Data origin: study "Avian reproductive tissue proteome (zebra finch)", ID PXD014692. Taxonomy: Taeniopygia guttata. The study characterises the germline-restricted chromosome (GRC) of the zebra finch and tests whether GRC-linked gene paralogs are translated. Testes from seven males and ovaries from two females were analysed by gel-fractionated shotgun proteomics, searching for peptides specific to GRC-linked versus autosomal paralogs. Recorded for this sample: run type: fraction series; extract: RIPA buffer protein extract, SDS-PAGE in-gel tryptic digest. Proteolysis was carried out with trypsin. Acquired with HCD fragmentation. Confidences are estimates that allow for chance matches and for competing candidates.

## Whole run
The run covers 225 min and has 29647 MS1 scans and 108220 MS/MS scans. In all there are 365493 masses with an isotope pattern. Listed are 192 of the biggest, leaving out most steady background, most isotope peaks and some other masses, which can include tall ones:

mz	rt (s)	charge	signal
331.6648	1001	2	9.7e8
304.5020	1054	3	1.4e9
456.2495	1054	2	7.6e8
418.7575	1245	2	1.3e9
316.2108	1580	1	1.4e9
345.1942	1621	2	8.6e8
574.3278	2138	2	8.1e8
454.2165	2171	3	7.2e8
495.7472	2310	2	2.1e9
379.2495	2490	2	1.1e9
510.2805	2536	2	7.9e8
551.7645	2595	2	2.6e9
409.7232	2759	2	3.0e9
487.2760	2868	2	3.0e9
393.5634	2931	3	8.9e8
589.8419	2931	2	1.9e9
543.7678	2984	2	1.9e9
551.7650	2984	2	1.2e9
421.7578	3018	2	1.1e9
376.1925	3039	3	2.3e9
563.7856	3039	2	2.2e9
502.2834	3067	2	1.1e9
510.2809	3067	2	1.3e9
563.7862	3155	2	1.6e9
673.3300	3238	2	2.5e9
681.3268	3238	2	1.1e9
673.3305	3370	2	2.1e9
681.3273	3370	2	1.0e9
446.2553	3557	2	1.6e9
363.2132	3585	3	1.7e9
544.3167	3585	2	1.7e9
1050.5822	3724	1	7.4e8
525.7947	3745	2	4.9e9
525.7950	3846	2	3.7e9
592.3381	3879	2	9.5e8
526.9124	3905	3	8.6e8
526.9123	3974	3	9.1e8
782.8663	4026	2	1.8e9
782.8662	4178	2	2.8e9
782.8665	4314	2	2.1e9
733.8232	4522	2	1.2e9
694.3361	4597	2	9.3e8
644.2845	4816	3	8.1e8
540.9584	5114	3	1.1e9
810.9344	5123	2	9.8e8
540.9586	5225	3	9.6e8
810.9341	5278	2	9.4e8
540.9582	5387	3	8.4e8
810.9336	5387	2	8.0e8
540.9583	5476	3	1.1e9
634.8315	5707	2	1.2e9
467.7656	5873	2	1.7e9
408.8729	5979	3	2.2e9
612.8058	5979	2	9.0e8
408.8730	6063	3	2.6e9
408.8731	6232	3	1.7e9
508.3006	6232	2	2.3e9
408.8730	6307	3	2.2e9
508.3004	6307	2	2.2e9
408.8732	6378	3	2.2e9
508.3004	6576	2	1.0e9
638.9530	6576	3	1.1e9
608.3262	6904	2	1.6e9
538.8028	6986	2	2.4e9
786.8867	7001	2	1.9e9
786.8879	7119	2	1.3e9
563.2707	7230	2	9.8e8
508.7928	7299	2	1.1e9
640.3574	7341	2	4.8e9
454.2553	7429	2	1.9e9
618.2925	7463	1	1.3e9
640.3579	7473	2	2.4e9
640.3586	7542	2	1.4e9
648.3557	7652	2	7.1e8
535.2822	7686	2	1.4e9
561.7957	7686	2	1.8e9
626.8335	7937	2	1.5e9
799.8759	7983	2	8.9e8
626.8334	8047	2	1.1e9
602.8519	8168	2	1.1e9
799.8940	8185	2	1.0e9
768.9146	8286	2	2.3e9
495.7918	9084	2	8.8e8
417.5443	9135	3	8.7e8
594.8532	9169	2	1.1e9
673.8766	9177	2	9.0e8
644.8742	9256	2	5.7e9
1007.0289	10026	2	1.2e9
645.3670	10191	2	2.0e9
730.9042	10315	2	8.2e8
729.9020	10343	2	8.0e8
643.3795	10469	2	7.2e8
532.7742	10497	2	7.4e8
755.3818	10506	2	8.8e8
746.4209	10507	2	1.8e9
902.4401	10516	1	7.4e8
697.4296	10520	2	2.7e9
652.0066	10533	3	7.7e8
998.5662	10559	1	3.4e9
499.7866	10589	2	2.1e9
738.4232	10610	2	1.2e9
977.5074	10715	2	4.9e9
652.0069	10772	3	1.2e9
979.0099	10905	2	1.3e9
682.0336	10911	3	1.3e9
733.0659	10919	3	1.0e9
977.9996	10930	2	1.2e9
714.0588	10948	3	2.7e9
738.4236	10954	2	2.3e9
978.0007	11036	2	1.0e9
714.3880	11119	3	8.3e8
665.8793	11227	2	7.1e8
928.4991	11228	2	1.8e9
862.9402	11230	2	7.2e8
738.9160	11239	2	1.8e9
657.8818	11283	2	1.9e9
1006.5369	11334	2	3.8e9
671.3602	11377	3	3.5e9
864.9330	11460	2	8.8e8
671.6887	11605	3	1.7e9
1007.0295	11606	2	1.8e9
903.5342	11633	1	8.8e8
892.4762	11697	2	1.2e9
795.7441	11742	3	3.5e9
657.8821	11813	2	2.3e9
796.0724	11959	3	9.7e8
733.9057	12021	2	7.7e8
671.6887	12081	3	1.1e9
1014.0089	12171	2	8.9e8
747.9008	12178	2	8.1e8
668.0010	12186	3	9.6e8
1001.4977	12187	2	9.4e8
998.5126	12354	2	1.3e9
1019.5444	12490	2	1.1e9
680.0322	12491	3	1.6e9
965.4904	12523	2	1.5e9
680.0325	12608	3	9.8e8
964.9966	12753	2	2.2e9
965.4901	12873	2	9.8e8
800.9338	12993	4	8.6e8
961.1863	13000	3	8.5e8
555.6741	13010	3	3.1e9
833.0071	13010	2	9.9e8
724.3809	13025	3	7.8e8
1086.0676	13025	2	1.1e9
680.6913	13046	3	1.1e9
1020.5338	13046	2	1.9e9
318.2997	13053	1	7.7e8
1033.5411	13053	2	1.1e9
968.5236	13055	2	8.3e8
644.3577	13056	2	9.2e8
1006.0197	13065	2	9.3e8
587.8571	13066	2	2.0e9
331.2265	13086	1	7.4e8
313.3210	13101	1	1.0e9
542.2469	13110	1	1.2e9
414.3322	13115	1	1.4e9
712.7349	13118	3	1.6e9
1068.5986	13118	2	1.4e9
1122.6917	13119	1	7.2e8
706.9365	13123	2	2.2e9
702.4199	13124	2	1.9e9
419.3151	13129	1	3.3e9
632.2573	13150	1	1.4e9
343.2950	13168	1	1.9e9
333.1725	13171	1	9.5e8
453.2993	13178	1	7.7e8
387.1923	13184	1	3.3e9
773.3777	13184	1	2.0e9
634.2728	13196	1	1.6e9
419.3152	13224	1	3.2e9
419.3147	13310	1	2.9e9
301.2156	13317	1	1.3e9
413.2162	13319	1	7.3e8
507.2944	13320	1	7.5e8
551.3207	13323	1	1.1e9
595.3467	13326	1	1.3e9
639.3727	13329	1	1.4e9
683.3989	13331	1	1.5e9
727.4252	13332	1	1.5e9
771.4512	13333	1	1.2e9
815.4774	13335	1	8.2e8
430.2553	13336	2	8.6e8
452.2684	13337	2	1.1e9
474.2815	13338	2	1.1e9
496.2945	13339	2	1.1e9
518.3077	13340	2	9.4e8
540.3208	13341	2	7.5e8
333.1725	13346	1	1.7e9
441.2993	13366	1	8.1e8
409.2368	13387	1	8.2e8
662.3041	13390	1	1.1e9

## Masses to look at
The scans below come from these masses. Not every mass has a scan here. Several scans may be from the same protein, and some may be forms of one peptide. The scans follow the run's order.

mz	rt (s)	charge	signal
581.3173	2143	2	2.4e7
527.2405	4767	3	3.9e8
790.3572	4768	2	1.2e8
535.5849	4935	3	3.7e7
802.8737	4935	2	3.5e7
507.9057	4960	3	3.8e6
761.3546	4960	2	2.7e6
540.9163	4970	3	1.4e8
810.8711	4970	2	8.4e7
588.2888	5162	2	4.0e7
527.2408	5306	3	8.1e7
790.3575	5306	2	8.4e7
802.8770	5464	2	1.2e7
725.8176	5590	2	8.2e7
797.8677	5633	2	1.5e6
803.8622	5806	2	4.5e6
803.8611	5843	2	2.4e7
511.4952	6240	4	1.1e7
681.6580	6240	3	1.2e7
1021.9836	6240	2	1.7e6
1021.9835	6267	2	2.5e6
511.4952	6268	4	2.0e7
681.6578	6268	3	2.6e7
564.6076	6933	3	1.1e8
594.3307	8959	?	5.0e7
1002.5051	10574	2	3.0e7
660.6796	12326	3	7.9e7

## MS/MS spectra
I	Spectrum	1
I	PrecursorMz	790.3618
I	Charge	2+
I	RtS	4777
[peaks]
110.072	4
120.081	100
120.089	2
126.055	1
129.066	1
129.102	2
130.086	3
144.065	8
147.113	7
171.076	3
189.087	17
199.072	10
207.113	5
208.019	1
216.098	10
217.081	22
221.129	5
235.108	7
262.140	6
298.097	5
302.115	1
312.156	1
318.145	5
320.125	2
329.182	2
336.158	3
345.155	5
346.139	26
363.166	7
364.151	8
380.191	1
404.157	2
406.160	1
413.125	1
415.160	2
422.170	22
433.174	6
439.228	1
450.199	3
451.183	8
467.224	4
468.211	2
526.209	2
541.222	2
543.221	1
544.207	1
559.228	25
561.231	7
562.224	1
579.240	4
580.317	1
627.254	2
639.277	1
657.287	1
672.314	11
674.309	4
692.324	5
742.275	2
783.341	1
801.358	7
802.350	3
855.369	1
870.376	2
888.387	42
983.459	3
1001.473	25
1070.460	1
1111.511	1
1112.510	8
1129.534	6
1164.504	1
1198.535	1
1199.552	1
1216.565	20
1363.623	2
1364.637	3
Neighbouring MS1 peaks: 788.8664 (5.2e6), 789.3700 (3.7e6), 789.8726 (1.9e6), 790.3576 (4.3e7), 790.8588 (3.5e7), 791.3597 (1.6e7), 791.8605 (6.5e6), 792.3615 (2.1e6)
Leading candidate: N(+0.98)TFSQLSELHC(+57.02)DK (0.99)
Source protein: Hemoglobin subunit beta (B5G106) (or a close relative)
Peak labels: 110.072 [imm H] | 120.081 [imm F] | 129.102 [y(1)-H2O] | 130.086 [y(1)-NH3] | 147.113 [y(1)] | 189.087 [a(2)] | 199.072 [b(2)-H2O] | 207.113 [internal FS-CO] | 216.098 [internal SQ] | 217.081 [b(2)] | 235.108 [internal FS] | 262.140 [y(2)] | 298.097 [internal HC(+57.02)] | 329.182 [internal SQL] | 336.158 [a(3)] | 345.155 [internal FSQ-H2O] | 346.139 [b(3)-H2O] | 363.166 [internal FSQ] | 364.151 [b(3)] | 380.191 [internal ELH] | 404.157 [y(3)-H2O] | 413.125 [internal HC(+57.02)D] | 422.170 [y(3)] | 433.174 [b(4)-H2O] | 451.183 [b(4)] | 467.224 [internal SELH] | 526.209 [internal LHC(+57.02)D] | 541.222 [y(4)-H2O] | 559.228 [y(4)] | 561.231 [b(5)-H2O] | 579.240 [b(5)] | 672.314 [y(5)] | 674.309 [b(6)-H2O] | 692.324 [b(6)] | 783.341 [y(6)-H2O] | 801.358 [y(6)] | 870.376 [y(7)-H2O] | 888.387 [y(7)] | 983.459 [y(8)-H2O] | 1001.473 [y(8)] | 1111.511 [y(9)-H2O] | 1112.510 [y(9)-NH3] | 1129.534 [y(9)] | 1199.552 [y(10)-NH3] | 1216.565 [y(10)] | 1363.623 [y(11)]

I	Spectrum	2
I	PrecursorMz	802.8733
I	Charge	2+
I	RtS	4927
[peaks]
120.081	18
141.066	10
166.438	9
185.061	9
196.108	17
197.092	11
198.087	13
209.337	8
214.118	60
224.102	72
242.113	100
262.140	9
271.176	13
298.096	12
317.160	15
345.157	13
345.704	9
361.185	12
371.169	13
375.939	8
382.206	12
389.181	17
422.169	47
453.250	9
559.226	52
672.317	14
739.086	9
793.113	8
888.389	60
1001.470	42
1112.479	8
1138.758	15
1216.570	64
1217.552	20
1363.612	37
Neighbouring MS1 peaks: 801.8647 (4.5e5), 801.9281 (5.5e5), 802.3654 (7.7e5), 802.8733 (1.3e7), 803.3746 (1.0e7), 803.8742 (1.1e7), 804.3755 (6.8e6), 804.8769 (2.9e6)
Relative to scan 1, the neutral mass is about 25.02 Da heavier. The peaks in common include that scan's y(2), y(3), y(4), y(5), y(7), y(8), y(10) and y(11). Shifted by that mass: that scan's b(3) to 389.181.
Leading candidate: (+26.02)-NTFSQLSELHC(+57.02)DK (0.85)
Source protein: Hemoglobin subunit beta (B5G106) (or a close relative)
Peak labels: 120.081 [imm F] | 141.066 [b(1)] | 214.118 [a(2)] | 224.102 [b(2)-H2O] | 242.113 [b(2)] | 262.140 [y(2)] | 298.096 [internal HC(+57.02)] | 361.185 [a(3)] | 371.169 [b(3)-H2O] | 389.181 [b(3)] | 422.169 [y(3)] | 559.226 [y(4)] | 672.317 [y(5)] | 888.389 [y(7)] | 1001.470 [y(8)] | 1216.570 [y(10)] | 1363.612 [y(11)]

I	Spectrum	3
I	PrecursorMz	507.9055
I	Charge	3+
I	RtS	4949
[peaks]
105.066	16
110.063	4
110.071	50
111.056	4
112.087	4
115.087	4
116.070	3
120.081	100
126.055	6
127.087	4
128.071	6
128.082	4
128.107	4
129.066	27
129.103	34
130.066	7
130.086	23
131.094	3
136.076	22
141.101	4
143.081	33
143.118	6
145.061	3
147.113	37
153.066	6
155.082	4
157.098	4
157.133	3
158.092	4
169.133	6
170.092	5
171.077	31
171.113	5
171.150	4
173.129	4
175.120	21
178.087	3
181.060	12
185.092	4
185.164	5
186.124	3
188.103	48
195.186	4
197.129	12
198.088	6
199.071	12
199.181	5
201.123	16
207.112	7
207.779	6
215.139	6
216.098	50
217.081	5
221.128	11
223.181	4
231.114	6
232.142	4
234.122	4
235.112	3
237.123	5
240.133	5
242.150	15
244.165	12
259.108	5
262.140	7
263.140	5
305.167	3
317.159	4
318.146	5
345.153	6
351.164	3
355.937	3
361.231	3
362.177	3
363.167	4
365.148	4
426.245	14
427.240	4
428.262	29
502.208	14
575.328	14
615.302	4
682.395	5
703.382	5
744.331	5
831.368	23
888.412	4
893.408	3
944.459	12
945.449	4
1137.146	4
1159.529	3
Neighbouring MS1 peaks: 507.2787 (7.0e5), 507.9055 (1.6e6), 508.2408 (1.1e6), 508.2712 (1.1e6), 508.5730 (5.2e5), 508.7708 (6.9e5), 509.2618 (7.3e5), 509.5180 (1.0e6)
Leading candidate: NTFSQLSELHCDK (0.99)
Source protein: Hemoglobin subunit beta (B5G106) (or a close relative)
Peak labels: 110.071 [imm H] | 120.081 [imm F] | 129.103 [y(1)-H2O] | 130.086 [y(1)-NH3] | 147.113 [y(1)] | 173.129 [internal LS-CO] | 188.103 [a(2)] | 198.088 [b(2)-H2O] | 199.071 [b(2)-NH3] | 201.123 [internal LS] | 216.098 [b(2)] | 217.081 [internal SE] | 242.150 [internal QL] | 262.140 [y(2)] | 345.153 [b(3)-H2O] | 363.167 [b(3)] | 365.148 [y(3)] | 502.208 [y(4)] | 744.331 [y(6)] | 831.368 [y(7)] | 944.459 [y(8)] | 1159.529 [y(10)]

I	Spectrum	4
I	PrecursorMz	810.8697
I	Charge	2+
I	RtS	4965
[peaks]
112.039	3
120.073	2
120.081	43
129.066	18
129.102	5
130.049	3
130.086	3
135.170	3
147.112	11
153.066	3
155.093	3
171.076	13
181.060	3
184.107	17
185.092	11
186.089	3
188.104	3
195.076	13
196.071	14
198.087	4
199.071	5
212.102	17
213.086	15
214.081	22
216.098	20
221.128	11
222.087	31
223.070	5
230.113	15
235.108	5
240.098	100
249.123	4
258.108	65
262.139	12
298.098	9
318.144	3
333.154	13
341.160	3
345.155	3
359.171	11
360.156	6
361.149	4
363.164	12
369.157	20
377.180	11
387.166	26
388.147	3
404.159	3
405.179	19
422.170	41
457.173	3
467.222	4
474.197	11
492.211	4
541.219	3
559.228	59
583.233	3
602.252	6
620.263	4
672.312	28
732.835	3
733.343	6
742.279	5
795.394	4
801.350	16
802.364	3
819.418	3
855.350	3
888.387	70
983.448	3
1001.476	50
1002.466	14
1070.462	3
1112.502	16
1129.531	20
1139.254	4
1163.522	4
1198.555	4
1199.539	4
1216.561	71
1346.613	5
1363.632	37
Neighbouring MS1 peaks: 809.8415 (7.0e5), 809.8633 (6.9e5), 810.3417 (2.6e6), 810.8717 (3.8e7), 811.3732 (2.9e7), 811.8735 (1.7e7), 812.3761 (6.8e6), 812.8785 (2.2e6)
Relative to scan 2, this peptide measures about 15.99 Da heavier. Shared peaks include scan 2's y(2), y(3), y(4), y(5), y(7), y(8), y(10) and y(11). Moved by the same mass: scan 2's b(2) to 258.108, b(3) to 405.179.
Leading candidate: (+42.01)-NTFSQLSELHC(+57.02)DK (0.85)
Source protein: Hemoglobin subunit beta (B5G106) (or a close relative)
Peak labels: 120.081 [imm F] | 129.066 [a(1)] | 129.102 [y(1)-H2O] | 130.086 [y(1)-NH3] | 147.112 [y(1)] | 188.104 [internal SQ-CO] | 198.087 [internal SQ-H2O] | 216.098 [internal SQ] | 221.128 [internal TF-CO] | 230.113 [a(2)] | 235.108 [internal FS] | 240.098 [b(2)-H2O] | 249.123 [internal TF] | 258.108 [b(2)] | 262.139 [y(2)] | 298.098 [internal HC(+57.02)] | 345.155 [internal FSQ-H2O] | 363.164 [internal FSQ] | 377.180 [a(3)] | 387.166 [b(3)-H2O] | 388.147 [b(3)-NH3] | 404.159 [y(3)-H2O] | 405.179 [b(3)] | 422.170 [y(3)] | 467.222 [internal SELH] | 474.197 [b(4)-H2O] | 492.211 [b(4)] | 541.219 [y(4)-H2O] | 559.228 [y(4)] | 602.252 [b(5)-H2O] | 620.263 [b(5)] | 672.312 [y(5)] | 732.835 [y(12)(2+)] | 733.343 [b(6)] | 801.350 [y(6)] | 802.364 [precursor-NH3(2+)] | 888.387 [y(7)] | 983.448 [y(8)-H2O] | 1001.476 [y(8)] | 1112.502 [y(9)-NH3] | 1129.531 [y(9)] | 1198.555 [y(10)-H2O] | 1199.539 [y(10)-NH3] | 1216.561 [y(10)] | 1346.613 [y(11)-NH3] | 1363.632 [y(11)]

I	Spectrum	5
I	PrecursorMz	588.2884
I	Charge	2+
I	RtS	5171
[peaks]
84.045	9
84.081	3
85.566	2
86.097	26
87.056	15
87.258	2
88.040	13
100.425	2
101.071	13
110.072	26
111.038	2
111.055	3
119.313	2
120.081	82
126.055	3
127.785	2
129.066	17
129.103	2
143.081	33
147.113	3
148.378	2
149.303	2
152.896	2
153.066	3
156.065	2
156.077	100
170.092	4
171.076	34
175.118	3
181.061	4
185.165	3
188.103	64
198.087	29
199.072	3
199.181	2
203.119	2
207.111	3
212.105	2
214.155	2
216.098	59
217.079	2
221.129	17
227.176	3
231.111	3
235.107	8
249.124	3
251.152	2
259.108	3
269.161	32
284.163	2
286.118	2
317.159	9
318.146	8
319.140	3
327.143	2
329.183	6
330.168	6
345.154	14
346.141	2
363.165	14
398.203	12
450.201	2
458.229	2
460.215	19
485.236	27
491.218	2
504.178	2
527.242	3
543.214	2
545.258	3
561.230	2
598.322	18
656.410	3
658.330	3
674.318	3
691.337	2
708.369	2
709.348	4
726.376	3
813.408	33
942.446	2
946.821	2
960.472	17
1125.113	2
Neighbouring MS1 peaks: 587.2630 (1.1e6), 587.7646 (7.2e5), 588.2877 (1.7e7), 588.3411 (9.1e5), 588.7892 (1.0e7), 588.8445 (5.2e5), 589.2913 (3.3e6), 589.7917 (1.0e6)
Relative to scan 3, this peptide measures about 346.13 Da lighter. The peaks in common include that scan's b(2) and b(3). Moved by the same mass: that scan's y(4) to 156.077 (y(1) here), y(6) to 398.203 (y(3) here), y(7) to 485.236 (y(4) here), y(8) to 598.322 (y(5) here), y(10) to 813.408 (y(7) here).
Leading candidate: NTFSQLSELH (0.99)
Source protein: Hemoglobin subunit beta (B5G106) (or a close relative)
Peak labels: 84.045 [imm E-H2O] | 86.097 [imm L/I] | 87.056 [a(1)] | 101.071 [imm Q] | 110.072 [imm H] | 120.081 [imm F] | 156.077 [y(1)] | 188.103 [a(2)] | 198.087 [b(2)-H2O] | 199.072 [b(2)-NH3] | 207.111 [internal FS-CO] | 216.098 [b(2)] | 221.129 [internal TF-CO] | 231.111 [internal TF-H2O] | 235.107 [internal FS] | 249.124 [internal TF] | 251.152 [y(2)-H2O] | 269.161 [y(2)] | 329.183 [internal SQL] | 330.168 [internal LSE] | 345.154 [b(3)-H2O] | 346.141 [b(3)-NH3] | 363.165 [b(3)] | 398.203 [y(3)] | 450.201 [b(4)] | 485.236 [y(4)] | 561.230 [b(5)-NH3] | 598.322 [y(5)] | 674.318 [b(6)-NH3] | 691.337 [b(6)] | 708.369 [y(6)-H2O] | 709.348 [y(6)-NH3] | 726.376 [y(6)] | 813.408 [y(7)] | 960.472 [y(8)]

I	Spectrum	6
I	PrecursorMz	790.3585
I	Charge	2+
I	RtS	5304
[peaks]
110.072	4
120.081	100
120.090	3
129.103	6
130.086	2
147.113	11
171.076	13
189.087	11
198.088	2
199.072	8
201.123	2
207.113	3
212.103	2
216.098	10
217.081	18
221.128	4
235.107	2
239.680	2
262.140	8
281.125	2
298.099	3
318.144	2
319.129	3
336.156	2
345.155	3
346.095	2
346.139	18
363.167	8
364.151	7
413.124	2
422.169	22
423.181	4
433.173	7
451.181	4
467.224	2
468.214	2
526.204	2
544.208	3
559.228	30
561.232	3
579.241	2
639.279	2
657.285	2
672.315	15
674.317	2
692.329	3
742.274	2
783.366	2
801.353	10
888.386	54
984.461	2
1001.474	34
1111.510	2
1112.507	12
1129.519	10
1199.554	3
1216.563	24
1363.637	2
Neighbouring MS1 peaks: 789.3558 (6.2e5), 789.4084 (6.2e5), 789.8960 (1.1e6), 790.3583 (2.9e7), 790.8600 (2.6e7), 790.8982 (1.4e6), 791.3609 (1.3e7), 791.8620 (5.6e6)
The same precursor as scan 1, but 9 min later. Shared peaks include scan 1's y(4), y(5), y(6), y(7), y(8), y(9), y(10) and y(11).
Leading candidate: N(+0.98)TFSQLSELHC(+57.02)DK (0.99)
Source protein: Hemoglobin subunit beta (B5G106) (or a close relative)
Peak labels: 110.072 [imm H] | 120.081 [imm F] | 129.103 [y(1)-H2O] | 130.086 [y(1)-NH3] | 147.113 [y(1)] | 189.087 [a(2)] | 198.088 [internal SQ-H2O] | 199.072 [b(2)-H2O] | 201.123 [internal LS] | 207.113 [internal FS-CO] | 216.098 [internal SQ] | 217.081 [b(2)] | 235.107 [internal FS] | 262.140 [y(2)] | 298.099 [internal HC(+57.02)] | 336.156 [a(3)] | 345.155 [internal FSQ-H2O] | 346.139 [b(3)-H2O] | 363.167 [internal FSQ] | 364.151 [b(3)] | 413.124 [internal HC(+57.02)D] | 422.169 [y(3)] | 433.173 [b(4)-H2O] | 451.181 [b(4)] | 467.224 [internal SELH] | 526.204 [internal LHC(+57.02)D] | 559.228 [y(4)] | 561.232 [b(5)-H2O] | 579.241 [b(5)] | 672.315 [y(5)] | 674.317 [b(6)-H2O] | 692.329 [b(6)] | 801.353 [y(6)] | 888.386 [y(7)] | 984.461 [y(8)-NH3] | 1001.474 [y(8)] | 1111.510 [y(9)-H2O] | 1112.507 [y(9)-NH3] | 1129.519 [y(9)] | 1199.554 [y(10)-NH3] | 1216.563 [y(10)] | 1363.637 [y(11)]

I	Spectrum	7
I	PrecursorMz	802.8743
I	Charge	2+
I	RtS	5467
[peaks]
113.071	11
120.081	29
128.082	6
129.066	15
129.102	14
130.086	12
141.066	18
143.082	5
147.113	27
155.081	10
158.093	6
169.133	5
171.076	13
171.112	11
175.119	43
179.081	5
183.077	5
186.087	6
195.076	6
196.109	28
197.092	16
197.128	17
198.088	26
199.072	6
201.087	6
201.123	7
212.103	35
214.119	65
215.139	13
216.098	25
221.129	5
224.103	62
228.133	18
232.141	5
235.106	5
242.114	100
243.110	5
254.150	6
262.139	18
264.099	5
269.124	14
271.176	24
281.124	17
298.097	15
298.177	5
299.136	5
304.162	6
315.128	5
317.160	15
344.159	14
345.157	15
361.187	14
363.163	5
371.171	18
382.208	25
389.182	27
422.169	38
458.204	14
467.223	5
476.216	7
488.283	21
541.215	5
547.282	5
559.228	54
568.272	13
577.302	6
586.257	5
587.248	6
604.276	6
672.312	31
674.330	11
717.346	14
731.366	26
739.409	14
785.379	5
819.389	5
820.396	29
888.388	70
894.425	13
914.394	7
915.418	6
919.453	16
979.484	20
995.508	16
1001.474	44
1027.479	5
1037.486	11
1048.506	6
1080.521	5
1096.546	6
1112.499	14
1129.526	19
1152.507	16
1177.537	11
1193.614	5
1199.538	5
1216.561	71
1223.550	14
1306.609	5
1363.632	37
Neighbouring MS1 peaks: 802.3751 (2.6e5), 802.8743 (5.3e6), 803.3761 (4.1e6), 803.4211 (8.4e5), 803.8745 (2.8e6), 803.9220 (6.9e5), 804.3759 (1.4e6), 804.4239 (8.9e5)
The same precursor as scan 2, but 9 min later. The peaks in common include that scan's y(2), y(3), y(4), y(5), y(7), y(8), y(10) and y(11).
Leading candidate: (+26.02)-NTFSQLSELHC(+57.02)DK (0.85)
Source protein: Hemoglobin subunit beta (B5G106) (or a close relative)
Peak labels: 113.071 [a(1)] | 120.081 [imm F] | 129.102 [y(1)-H2O] | 130.086 [y(1)-NH3] | 141.066 [b(1)] | 147.113 [y(1)] | 198.088 [internal SQ-H2O] | 201.123 [internal LS] | 214.119 [a(2)] | 216.098 [internal SQ] | 224.103 [b(2)-H2O] | 235.106 [internal FS] | 242.114 [b(2)] | 262.139 [y(2)] | 298.097 [internal HC(+57.02)] | 345.157 [internal FSQ-H2O] | 361.187 [a(3)] | 363.163 [internal FSQ] | 371.171 [b(3)-H2O] | 389.182 [b(3)] | 422.169 [y(3)] | 458.204 [b(4)-H2O] | 467.223 [internal SELH] | 476.216 [b(4)] | 541.215 [y(4)-H2O] | 559.228 [y(4)] | 586.257 [b(5)-H2O] | 587.248 [b(5)-NH3] | 604.276 [b(5)] | 672.312 [y(5)] | 888.388 [y(7)] | 915.418 [b(8)-H2O] | 1001.474 [y(8)] | 1112.499 [y(9)-NH3] | 1129.526 [y(9)] | 1199.538 [y(10)-NH3] | 1216.561 [y(10)] | 1363.632 [y(11)]

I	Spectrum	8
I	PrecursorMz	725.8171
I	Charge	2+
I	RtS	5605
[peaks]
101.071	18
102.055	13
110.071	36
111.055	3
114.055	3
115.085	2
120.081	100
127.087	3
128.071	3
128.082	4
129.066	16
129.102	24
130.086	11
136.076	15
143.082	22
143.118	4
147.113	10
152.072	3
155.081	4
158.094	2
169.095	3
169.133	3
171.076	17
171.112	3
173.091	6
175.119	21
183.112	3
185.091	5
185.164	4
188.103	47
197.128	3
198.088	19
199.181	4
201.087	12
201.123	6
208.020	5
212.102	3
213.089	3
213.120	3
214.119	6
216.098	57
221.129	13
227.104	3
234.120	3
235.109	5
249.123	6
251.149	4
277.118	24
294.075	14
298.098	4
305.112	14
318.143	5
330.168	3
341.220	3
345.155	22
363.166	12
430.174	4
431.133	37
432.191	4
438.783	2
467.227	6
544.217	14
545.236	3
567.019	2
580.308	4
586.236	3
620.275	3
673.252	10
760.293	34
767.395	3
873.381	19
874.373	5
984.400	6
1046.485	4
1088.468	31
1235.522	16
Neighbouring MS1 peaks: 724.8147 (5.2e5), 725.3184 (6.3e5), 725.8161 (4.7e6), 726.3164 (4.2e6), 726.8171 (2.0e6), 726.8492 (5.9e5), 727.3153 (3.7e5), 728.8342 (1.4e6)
Against scan 3, this peptide measures about 71.08 Da lighter. Shared peaks include that scan's b(2) and b(3). Moved by the same mass: that scan's y(3) to 294.075 (y(2) here), y(4) to 431.133 (y(3) here), y(7) to 760.293 (y(6) here), y(8) to 873.381 (y(7) here), y(10) to 1088.468 (y(9) here).
Leading candidate: NTFSQLSELHC(+57.02)D (0.99)
Source protein: Hemoglobin subunit beta (B5G106) (or a close relative)
Peak labels: 101.071 [imm Q] | 102.055 [imm E] | 110.071 [imm H] | 120.081 [imm F] | 183.112 [internal LS-H2O] | 188.103 [a(2)] | 198.088 [b(2)-H2O] | 201.123 [internal LS] | 216.098 [b(2)] | 221.129 [internal TF-CO] | 235.109 [internal FS] | 249.123 [internal TF] | 251.149 [internal LH] | 294.075 [y(2)] | 298.098 [internal HC(+57.02)] | 330.168 [internal LSE] | 345.155 [b(3)-H2O] | 363.166 [b(3)] | 431.133 [y(3)] | 432.191 [b(4)-H2O] | 467.227 [internal SELH] | 544.217 [y(4)] | 760.293 [y(6)] | 873.381 [y(7)] | 984.400 [y(8)-NH3] | 1088.468 [y(9)] | 1235.522 [y(10)]

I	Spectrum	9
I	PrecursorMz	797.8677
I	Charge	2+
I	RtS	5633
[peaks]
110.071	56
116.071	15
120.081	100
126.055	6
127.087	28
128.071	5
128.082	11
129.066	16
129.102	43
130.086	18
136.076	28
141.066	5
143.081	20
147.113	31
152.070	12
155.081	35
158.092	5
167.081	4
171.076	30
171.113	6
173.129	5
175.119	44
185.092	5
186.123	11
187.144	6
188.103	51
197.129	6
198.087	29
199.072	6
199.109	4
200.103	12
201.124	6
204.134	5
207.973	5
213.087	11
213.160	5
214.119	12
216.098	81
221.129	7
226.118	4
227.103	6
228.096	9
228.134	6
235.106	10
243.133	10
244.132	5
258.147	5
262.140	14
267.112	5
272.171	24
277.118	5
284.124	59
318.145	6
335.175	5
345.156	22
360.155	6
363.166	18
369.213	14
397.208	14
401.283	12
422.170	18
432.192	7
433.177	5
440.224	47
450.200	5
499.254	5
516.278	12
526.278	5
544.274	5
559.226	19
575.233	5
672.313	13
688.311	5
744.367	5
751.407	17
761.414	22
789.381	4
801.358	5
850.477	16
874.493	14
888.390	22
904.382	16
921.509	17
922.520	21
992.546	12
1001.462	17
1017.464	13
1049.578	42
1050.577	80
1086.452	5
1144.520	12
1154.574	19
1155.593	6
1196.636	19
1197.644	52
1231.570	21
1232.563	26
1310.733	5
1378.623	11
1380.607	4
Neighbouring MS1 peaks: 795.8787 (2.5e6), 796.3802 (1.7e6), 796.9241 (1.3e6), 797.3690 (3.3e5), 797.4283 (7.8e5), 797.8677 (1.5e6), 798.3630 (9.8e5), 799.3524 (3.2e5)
Leading candidate: no peptide assigned

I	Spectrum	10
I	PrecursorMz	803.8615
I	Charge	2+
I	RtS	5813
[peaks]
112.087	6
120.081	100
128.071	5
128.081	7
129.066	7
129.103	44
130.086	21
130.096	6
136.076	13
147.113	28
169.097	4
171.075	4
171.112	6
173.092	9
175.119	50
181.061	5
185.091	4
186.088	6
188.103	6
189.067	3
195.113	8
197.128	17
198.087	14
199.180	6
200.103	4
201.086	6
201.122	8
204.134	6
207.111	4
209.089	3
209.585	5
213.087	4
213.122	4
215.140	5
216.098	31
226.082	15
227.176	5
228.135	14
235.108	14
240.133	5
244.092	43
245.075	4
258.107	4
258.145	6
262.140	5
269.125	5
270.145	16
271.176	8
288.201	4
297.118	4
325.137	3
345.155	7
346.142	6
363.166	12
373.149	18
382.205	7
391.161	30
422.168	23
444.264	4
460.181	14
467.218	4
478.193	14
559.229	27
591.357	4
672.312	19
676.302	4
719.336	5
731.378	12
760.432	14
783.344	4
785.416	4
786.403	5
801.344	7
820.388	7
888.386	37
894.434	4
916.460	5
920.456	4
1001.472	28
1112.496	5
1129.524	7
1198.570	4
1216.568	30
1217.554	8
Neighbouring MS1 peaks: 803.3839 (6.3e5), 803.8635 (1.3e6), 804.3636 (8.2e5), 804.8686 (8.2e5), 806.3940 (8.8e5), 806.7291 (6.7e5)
Relative to scan 7, the neutral mass is about 1.97 Da heavier. The peaks in common include that scan's y(2), y(3), y(4), y(5), y(7), y(8), y(9) and y(10). Moved by the same mass: that scan's b(2) to 244.092, b(3) to 391.161, b(4) to 478.193.
Leading candidate: (+27.99)-NTFSQLSELHC(+57.02)DK (0.85)
Source protein: Hemoglobin subunit beta (B5G106) (or a close relative)
Peak labels: 120.081 [imm F] | 129.103 [y(1)-H2O] | 130.086 [y(1)-NH3] | 147.113 [y(1)] | 201.122 [internal LS] | 207.111 [internal FS-CO] | 216.098 [a(2)] | 226.082 [b(2)-H2O] | 235.108 [internal FS] | 244.092 [b(2)] | 262.140 [y(2)] | 363.166 [a(3)] | 373.149 [b(3)-H2O] | 391.161 [b(3)] | 422.168 [y(3)] | 460.181 [b(4)-H2O] | 478.193 [b(4)] | 559.229 [y(4)] | 672.312 [y(5)] | 719.336 [b(6)] | 783.344 [y(6)-H2O] | 888.386 [y(7)] | 1001.472 [y(8)] | 1112.496 [y(9)-NH3] | 1129.524 [y(9)] | 1216.568 [y(10)]

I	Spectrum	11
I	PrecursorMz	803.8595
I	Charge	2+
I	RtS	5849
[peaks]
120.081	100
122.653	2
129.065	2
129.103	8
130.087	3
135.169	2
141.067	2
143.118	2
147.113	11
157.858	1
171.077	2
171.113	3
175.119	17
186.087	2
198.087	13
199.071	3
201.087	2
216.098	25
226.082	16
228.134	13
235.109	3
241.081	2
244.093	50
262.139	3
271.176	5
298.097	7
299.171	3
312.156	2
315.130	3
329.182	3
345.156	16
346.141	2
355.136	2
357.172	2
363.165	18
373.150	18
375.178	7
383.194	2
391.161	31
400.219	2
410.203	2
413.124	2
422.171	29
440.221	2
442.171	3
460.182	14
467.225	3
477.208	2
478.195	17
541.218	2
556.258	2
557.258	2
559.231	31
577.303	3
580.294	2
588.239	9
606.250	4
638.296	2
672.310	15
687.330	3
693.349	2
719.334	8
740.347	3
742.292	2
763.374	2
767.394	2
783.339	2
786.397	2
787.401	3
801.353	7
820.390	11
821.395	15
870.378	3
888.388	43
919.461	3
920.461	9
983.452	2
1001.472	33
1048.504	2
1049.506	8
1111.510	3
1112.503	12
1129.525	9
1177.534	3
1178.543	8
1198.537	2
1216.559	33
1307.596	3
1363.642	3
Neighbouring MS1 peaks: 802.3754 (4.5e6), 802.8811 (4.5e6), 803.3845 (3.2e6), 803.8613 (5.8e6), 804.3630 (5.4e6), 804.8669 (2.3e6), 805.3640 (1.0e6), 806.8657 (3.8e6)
The same precursor as scan 10. Recurring here: that scan's y(2), y(3), y(4), y(5), y(7), y(8), y(9) and y(10).
Leading candidate: (+27.99)-NTFSQLSELHC(+57.02)DK (0.90)
Source protein: Hemoglobin subunit beta (B5G106) (or a close relative)
Peak labels: 120.081 [imm F] | 129.103 [y(1)-H2O] | 130.087 [y(1)-NH3] | 147.113 [y(1)] | 216.098 [a(2)] | 226.082 [b(2)-H2O] | 235.109 [internal FS] | 244.093 [b(2)] | 262.139 [y(2)] | 298.097 [internal HC(+57.02)] | 329.182 [internal SQL] | 363.165 [a(3)] | 373.150 [b(3)-H2O] | 391.161 [b(3)] | 413.124 [internal HC(+57.02)D] | 422.171 [y(3)] | 460.182 [b(4)-H2O] | 467.225 [internal SELH] | 478.195 [b(4)] | 541.218 [y(4)-H2O] | 556.258 [y(9)-H2O(2+)] | 559.231 [y(4)] | 588.239 [b(5)-H2O] | 606.250 [b(5)] | 672.310 [y(5)] | 719.334 [b(6)] | 783.339 [y(6)-H2O] | 801.353 [y(6)] | 870.378 [y(7)-H2O] | 888.388 [y(7)] | 983.452 [y(8)-H2O] | 1001.472 [y(8)] | 1048.504 [b(9)] | 1111.510 [y(9)-H2O] | 1112.503 [y(9)-NH3] | 1129.525 [y(9)] | 1198.537 [y(10)-H2O] | 1216.559 [y(10)] | 1363.642 [y(11)]

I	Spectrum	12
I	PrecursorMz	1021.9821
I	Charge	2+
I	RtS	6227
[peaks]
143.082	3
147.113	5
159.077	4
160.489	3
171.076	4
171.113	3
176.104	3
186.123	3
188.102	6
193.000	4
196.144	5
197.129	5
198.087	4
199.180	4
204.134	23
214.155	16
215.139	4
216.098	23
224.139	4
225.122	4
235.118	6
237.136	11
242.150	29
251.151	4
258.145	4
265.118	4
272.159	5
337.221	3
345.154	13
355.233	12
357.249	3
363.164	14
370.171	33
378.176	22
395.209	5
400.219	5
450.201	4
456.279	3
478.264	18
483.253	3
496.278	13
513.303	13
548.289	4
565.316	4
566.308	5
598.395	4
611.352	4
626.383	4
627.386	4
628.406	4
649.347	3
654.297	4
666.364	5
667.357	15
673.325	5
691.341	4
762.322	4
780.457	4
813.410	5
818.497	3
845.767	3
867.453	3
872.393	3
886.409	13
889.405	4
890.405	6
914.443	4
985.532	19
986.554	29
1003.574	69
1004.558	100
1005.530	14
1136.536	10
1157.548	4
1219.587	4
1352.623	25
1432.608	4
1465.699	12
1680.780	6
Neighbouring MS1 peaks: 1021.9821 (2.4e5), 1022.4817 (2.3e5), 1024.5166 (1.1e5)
Against scan 3, this peptide measures about 521.25 Da heavier. Recurring here: scan 3's b(2) and b(3). Shifted by that mass: scan 3's y(3) to 886.409 (y(7) here), y(7) to 1352.623 (y(11) here), y(8) to 1465.699 (y(12) here), y(10) to 1680.780 (y(14) here).
Leading candidate: NTFSQLSELHC(+57.02)DKLHVD (0.99)
Source protein: Hemoglobin subunit beta (B5G106) (or a close relative)
Peak labels: 188.102 [a(2)] | 198.087 [b(2)-H2O] | 216.098 [b(2)] | 345.154 [b(3)-H2O] | 363.164 [b(3)] | 370.171 [y(3)] | 450.201 [b(4)] | 483.253 [y(4)] | 611.352 [y(5)] | 673.325 [b(6)-H2O] | 691.341 [b(6)] | 886.409 [y(7)] | 889.405 [b(8)-H2O] | 890.405 [b(8)-NH3] | 914.443 [y(15)(2+)] | 1136.536 [y(9)] | 1157.548 [b(10)] | 1352.623 [y(11)] | 1432.608 [b(12)] | 1465.699 [y(12)] | 1680.780 [y(14)]

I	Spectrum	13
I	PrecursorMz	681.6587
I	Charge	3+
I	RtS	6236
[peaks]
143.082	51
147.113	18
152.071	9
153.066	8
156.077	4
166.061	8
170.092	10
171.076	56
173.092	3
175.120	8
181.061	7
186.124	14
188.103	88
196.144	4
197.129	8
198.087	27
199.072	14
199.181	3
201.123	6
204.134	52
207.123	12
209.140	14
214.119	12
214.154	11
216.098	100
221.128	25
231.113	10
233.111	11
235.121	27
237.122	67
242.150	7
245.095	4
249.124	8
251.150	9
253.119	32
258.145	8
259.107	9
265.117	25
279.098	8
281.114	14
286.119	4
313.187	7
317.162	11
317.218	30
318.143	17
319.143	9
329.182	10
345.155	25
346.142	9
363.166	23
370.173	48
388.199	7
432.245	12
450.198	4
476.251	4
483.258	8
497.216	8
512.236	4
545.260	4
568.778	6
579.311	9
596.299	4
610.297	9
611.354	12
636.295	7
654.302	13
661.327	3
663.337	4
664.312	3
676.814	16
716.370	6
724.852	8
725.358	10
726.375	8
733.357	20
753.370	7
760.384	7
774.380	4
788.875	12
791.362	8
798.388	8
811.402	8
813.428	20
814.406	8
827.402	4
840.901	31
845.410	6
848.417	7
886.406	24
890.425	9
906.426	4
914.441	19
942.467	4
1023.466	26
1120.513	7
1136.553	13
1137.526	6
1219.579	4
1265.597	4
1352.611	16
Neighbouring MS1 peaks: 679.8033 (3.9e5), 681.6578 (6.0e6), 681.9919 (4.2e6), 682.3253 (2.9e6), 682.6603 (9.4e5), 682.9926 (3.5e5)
The same neutral mass as scan 12, at another charge and at about the same time. The peaks in common include scan 12's b(4), y(3), y(4), y(5), y(7), y(9), y(11) and y(15)(2+).
Leading candidate: NTFSQLSELHC(+57.02)DKLHVD (0.99)
Source protein: Hemoglobin subunit beta (B5G106) (or a close relative)
Peak labels: 188.103 [a(2)] | 198.087 [b(2)-H2O] | 199.072 [b(2)-NH3] | 216.098 [b(2)] | 233.111 [y(2)] | 329.182 [internal SQL] | 345.155 [b(3)-H2O] | 346.142 [b(3)-NH3] | 363.166 [b(3)] | 370.173 [y(3)] | 450.198 [b(4)] | 476.251 [internal FSQL] | 483.258 [y(4)] | 512.236 [y(8)(2+)] | 568.778 [y(9)(2+)] | 611.354 [y(5)] | 676.814 [y(11)(2+)] | 724.852 [y(12)-NH3(2+)] | 725.358 [y(12)-NH3(2+) isotope] | 726.375 [y(6)] | 733.357 [y(12)(2+)] | 788.875 [y(13)-NH3(2+)] | 840.901 [y(14)(2+)] | 886.406 [y(7)] | 914.441 [y(15)(2+)] | 1023.466 [y(8)] | 1136.553 [y(9)] | 1265.597 [y(10)] | 1352.611 [y(11)]

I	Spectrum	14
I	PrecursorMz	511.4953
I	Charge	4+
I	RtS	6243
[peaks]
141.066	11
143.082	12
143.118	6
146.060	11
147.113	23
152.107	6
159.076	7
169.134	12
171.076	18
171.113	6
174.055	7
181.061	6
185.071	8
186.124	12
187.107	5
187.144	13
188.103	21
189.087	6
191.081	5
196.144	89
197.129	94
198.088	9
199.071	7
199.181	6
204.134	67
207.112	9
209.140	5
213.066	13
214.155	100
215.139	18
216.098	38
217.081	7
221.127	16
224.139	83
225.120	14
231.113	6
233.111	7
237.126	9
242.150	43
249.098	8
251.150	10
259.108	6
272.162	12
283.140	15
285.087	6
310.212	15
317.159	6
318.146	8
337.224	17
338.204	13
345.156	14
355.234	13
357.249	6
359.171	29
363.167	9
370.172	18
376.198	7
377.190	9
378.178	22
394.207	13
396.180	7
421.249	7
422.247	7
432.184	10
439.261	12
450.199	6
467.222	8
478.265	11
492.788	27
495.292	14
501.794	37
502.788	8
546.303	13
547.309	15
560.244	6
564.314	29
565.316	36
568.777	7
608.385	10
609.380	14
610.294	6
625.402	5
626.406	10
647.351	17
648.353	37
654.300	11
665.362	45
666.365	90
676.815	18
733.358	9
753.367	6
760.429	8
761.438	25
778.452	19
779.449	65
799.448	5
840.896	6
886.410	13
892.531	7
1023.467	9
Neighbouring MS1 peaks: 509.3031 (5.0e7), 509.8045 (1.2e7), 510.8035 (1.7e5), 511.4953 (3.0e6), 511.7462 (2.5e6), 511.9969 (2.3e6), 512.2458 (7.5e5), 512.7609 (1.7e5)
The same neutral mass as scan 13, at another charge and at about the same time. The peaks in common include scan 13's y(2), y(3), y(7), y(8), y(9)(2+), y(11)(2+), y(12)(2+) and y(14)(2+).
Leading candidate: NTFSQLSELHC(+57.02)DKLHVD (0.90)
Source protein: Hemoglobin subunit beta (B5G106) (or a close relative)
Peak labels: 188.103 [a(2)] | 198.088 [b(2)-H2O] | 199.071 [b(2)-NH3] | 216.098 [b(2)] | 233.111 [y(2)] | 345.156 [b(3)-H2O] | 363.167 [b(3)] | 370.172 [y(3)] | 432.184 [b(4)-H2O] | 450.199 [b(4)] | 560.244 [b(5)-H2O] | 568.777 [y(9)(2+)] | 676.815 [y(11)(2+)] | 733.358 [y(12)(2+)] | 840.896 [y(14)(2+)] | 886.410 [y(7)] | 1023.467 [y(8)]

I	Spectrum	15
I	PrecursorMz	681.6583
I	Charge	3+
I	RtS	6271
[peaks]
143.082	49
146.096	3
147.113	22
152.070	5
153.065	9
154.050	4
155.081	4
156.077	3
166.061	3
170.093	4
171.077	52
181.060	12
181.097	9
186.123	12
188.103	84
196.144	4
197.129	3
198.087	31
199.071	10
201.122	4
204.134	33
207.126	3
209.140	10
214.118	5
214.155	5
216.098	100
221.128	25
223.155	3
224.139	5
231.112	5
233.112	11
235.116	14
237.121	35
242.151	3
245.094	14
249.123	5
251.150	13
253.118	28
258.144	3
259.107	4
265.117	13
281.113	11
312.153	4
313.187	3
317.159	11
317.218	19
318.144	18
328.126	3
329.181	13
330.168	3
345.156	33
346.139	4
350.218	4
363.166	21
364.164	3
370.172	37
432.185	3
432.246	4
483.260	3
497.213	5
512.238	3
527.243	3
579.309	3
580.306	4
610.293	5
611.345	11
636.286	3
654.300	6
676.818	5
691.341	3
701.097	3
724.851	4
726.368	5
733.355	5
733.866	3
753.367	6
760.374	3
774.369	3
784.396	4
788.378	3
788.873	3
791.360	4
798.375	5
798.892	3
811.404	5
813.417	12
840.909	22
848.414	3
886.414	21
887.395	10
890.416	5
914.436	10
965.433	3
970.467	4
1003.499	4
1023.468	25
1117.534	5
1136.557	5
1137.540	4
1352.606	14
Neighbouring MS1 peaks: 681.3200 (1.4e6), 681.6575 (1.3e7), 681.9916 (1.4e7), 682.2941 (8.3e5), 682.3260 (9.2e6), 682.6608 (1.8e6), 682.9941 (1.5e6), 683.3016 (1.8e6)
The same neutral mass as scan 14, at another charge and at about the same time. The peaks in common include scan 14's b(3), y(2), y(3), y(7), y(8), y(11)(2+), y(12)(2+) and y(14)(2+).
Leading candidate: NTFSQLSELHC(+57.02)DKLHVD (0.99)
Source protein: Hemoglobin subunit beta (B5G106) (or a close relative)
Peak labels: 188.103 [a(2)] | 198.087 [b(2)-H2O] | 199.071 [b(2)-NH3] | 201.122 [internal LS] | 214.155 [internal QL-CO] | 216.098 [b(2)] | 221.128 [internal TF-CO] | 223.155 [internal LH-CO] | 231.112 [internal TF-H2O] | 233.112 [y(2)] | 242.151 [internal QL] | 249.123 [internal TF] | 251.150 [internal LH] | 312.153 [internal LSE-H2O] | 329.181 [internal SQL] | 330.168 [internal LSE] | 345.156 [b(3)-H2O] | 346.139 [b(3)-NH3] | 350.218 [internal LHV] | 363.166 [b(3)] | 370.172 [y(3)] | 432.185 [b(4)-H2O] | 483.260 [y(4)] | 512.238 [y(8)(2+)] | 611.345 [y(5)] | 676.818 [y(11)(2+)] | 691.341 [b(6)] | 724.851 [y(12)-NH3(2+)] | 726.368 [y(6)] | 733.355 [y(12)(2+)] | 760.374 [b(7)-H2O] | 788.378 [y(13)-H2O(2+)] | 788.873 [y(13)-NH3(2+)] | 840.909 [y(14)(2+)] | 886.414 [y(7)] | 914.436 [y(15)(2+)] | 1023.468 [y(8)] | 1136.557 [y(9)] | 1352.606 [y(11)]

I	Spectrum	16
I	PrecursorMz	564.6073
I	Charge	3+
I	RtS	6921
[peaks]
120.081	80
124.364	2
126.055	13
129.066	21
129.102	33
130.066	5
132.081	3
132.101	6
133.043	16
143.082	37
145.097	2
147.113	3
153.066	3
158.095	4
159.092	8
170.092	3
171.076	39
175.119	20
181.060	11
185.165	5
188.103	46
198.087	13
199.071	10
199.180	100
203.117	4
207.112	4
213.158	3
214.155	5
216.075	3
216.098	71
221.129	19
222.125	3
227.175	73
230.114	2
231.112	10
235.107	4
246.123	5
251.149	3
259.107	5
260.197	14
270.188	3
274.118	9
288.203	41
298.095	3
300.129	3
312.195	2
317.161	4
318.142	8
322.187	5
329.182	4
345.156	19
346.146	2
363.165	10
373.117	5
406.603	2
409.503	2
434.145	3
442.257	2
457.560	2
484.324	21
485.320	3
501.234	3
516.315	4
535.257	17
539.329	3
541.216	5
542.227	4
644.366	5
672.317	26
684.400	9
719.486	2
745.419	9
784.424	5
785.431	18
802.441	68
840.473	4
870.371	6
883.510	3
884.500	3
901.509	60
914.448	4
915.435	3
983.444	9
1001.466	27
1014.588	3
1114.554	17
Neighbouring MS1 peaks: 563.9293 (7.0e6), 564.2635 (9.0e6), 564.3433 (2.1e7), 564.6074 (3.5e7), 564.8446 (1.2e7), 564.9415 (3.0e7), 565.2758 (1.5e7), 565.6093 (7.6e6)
Relative to scan 3, this peptide measures about 170.11 Da heavier. Shared peaks include that scan's b(2) and b(3). Shifted by that mass: that scan's y(3) to 535.257 (y(4) here), y(4) to 672.317 (y(5) here), y(6) to 914.448 (y(7) here), y(7) to 1001.466 (y(8) here), y(8) to 1114.554 (y(9) here).
Leading candidate: NTFSQLSELHC(+57.02)DKL (0.99)
Source protein: Hemoglobin subunit beta (B5G106) (or a close relative)
Peak labels: 120.081 [imm F] | 132.101 [y(1)] | 133.043 [imm C(cam)] | 188.103 [a(2)] | 198.087 [b(2)-H2O] | 199.071 [b(2)-NH3] | 216.098 [b(2)] | 260.197 [y(2)] | 329.182 [internal SQL] | 345.156 [b(3)-H2O] | 346.146 [b(3)-NH3] | 363.165 [b(3)] | 501.234 [y(8)(2+)] | 535.257 [y(4)] | 541.216 [internal HC(+57.02)DK] | 672.317 [y(5)] | 914.448 [y(7)] | 983.444 [y(8)-H2O] | 1001.466 [y(8)] | 1114.554 [y(9)]

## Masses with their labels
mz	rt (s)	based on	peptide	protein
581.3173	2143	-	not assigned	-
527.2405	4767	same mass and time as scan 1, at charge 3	N(+0.98)TFSQLSELHC(+57.02)DK	Hemoglobin subunit beta (B5G106) (or a close relative)
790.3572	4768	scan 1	N(+0.98)TFSQLSELHC(+57.02)DK	Hemoglobin subunit beta (B5G106) (or a close relative)
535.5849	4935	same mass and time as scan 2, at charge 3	(+26.02)-NTFSQLSELHC(+57.02)DK	Hemoglobin subunit beta (B5G106) (or a close relative)
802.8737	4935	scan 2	(+26.02)-NTFSQLSELHC(+57.02)DK	Hemoglobin subunit beta (B5G106) (or a close relative)
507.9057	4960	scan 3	NTFSQLSELHCDK	Hemoglobin subunit beta (B5G106) (or a close relative)
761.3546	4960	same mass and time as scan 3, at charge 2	NTFSQLSELHCDK	Hemoglobin subunit beta (B5G106) (or a close relative)
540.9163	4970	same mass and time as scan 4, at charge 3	(+42.01)-NTFSQLSELHC(+57.02)DK	Hemoglobin subunit beta (B5G106) (or a close relative)
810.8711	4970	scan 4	(+42.01)-NTFSQLSELHC(+57.02)DK	Hemoglobin subunit beta (B5G106) (or a close relative)
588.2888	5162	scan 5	NTFSQLSELH	Hemoglobin subunit beta (B5G106) (or a close relative)
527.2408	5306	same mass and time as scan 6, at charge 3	N(+0.98)TFSQLSELHC(+57.02)DK	Hemoglobin subunit beta (B5G106) (or a close relative)
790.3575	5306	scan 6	N(+0.98)TFSQLSELHC(+57.02)DK	Hemoglobin subunit beta (B5G106) (or a close relative)
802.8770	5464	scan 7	(+26.02)-NTFSQLSELHC(+57.02)DK	Hemoglobin subunit beta (B5G106) (or a close relative)
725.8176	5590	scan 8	NTFSQLSELHC(+57.02)D	Hemoglobin subunit beta (B5G106) (or a close relative)
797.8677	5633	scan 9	not assigned	-
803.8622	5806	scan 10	(+27.99)-NTFSQLSELHC(+57.02)DK	Hemoglobin subunit beta (B5G106) (or a close relative)
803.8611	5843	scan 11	(+27.99)-NTFSQLSELHC(+57.02)DK	Hemoglobin subunit beta (B5G106) (or a close relative)
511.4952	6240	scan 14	NTFSQLSELHC(+57.02)DKLHVD	Hemoglobin subunit beta (B5G106) (or a close relative)
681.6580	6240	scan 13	NTFSQLSELHC(+57.02)DKLHVD	Hemoglobin subunit beta (B5G106) (or a close relative)
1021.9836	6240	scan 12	NTFSQLSELHC(+57.02)DKLHVD	Hemoglobin subunit beta (B5G106) (or a close relative)
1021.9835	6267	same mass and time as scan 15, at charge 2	NTFSQLSELHC(+57.02)DKLHVD	Hemoglobin subunit beta (B5G106) (or a close relative)
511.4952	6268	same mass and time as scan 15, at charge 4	NTFSQLSELHC(+57.02)DKLHVD	Hemoglobin subunit beta (B5G106) (or a close relative)
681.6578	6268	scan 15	NTFSQLSELHC(+57.02)DKLHVD	Hemoglobin subunit beta (B5G106) (or a close relative)
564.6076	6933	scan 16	NTFSQLSELHC(+57.02)DKL	Hemoglobin subunit beta (B5G106) (or a close relative)
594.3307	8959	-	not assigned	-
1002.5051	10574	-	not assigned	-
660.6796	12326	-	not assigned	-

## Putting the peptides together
- Scans 1, 2, 3, 4, 5, 6, 7, 8, 10, 11, 12, 13, 14, 15 and 16: 5 peptides of Hemoglobin subunit beta (B5G106). These scans cover residues 84-100 of its 147 residues.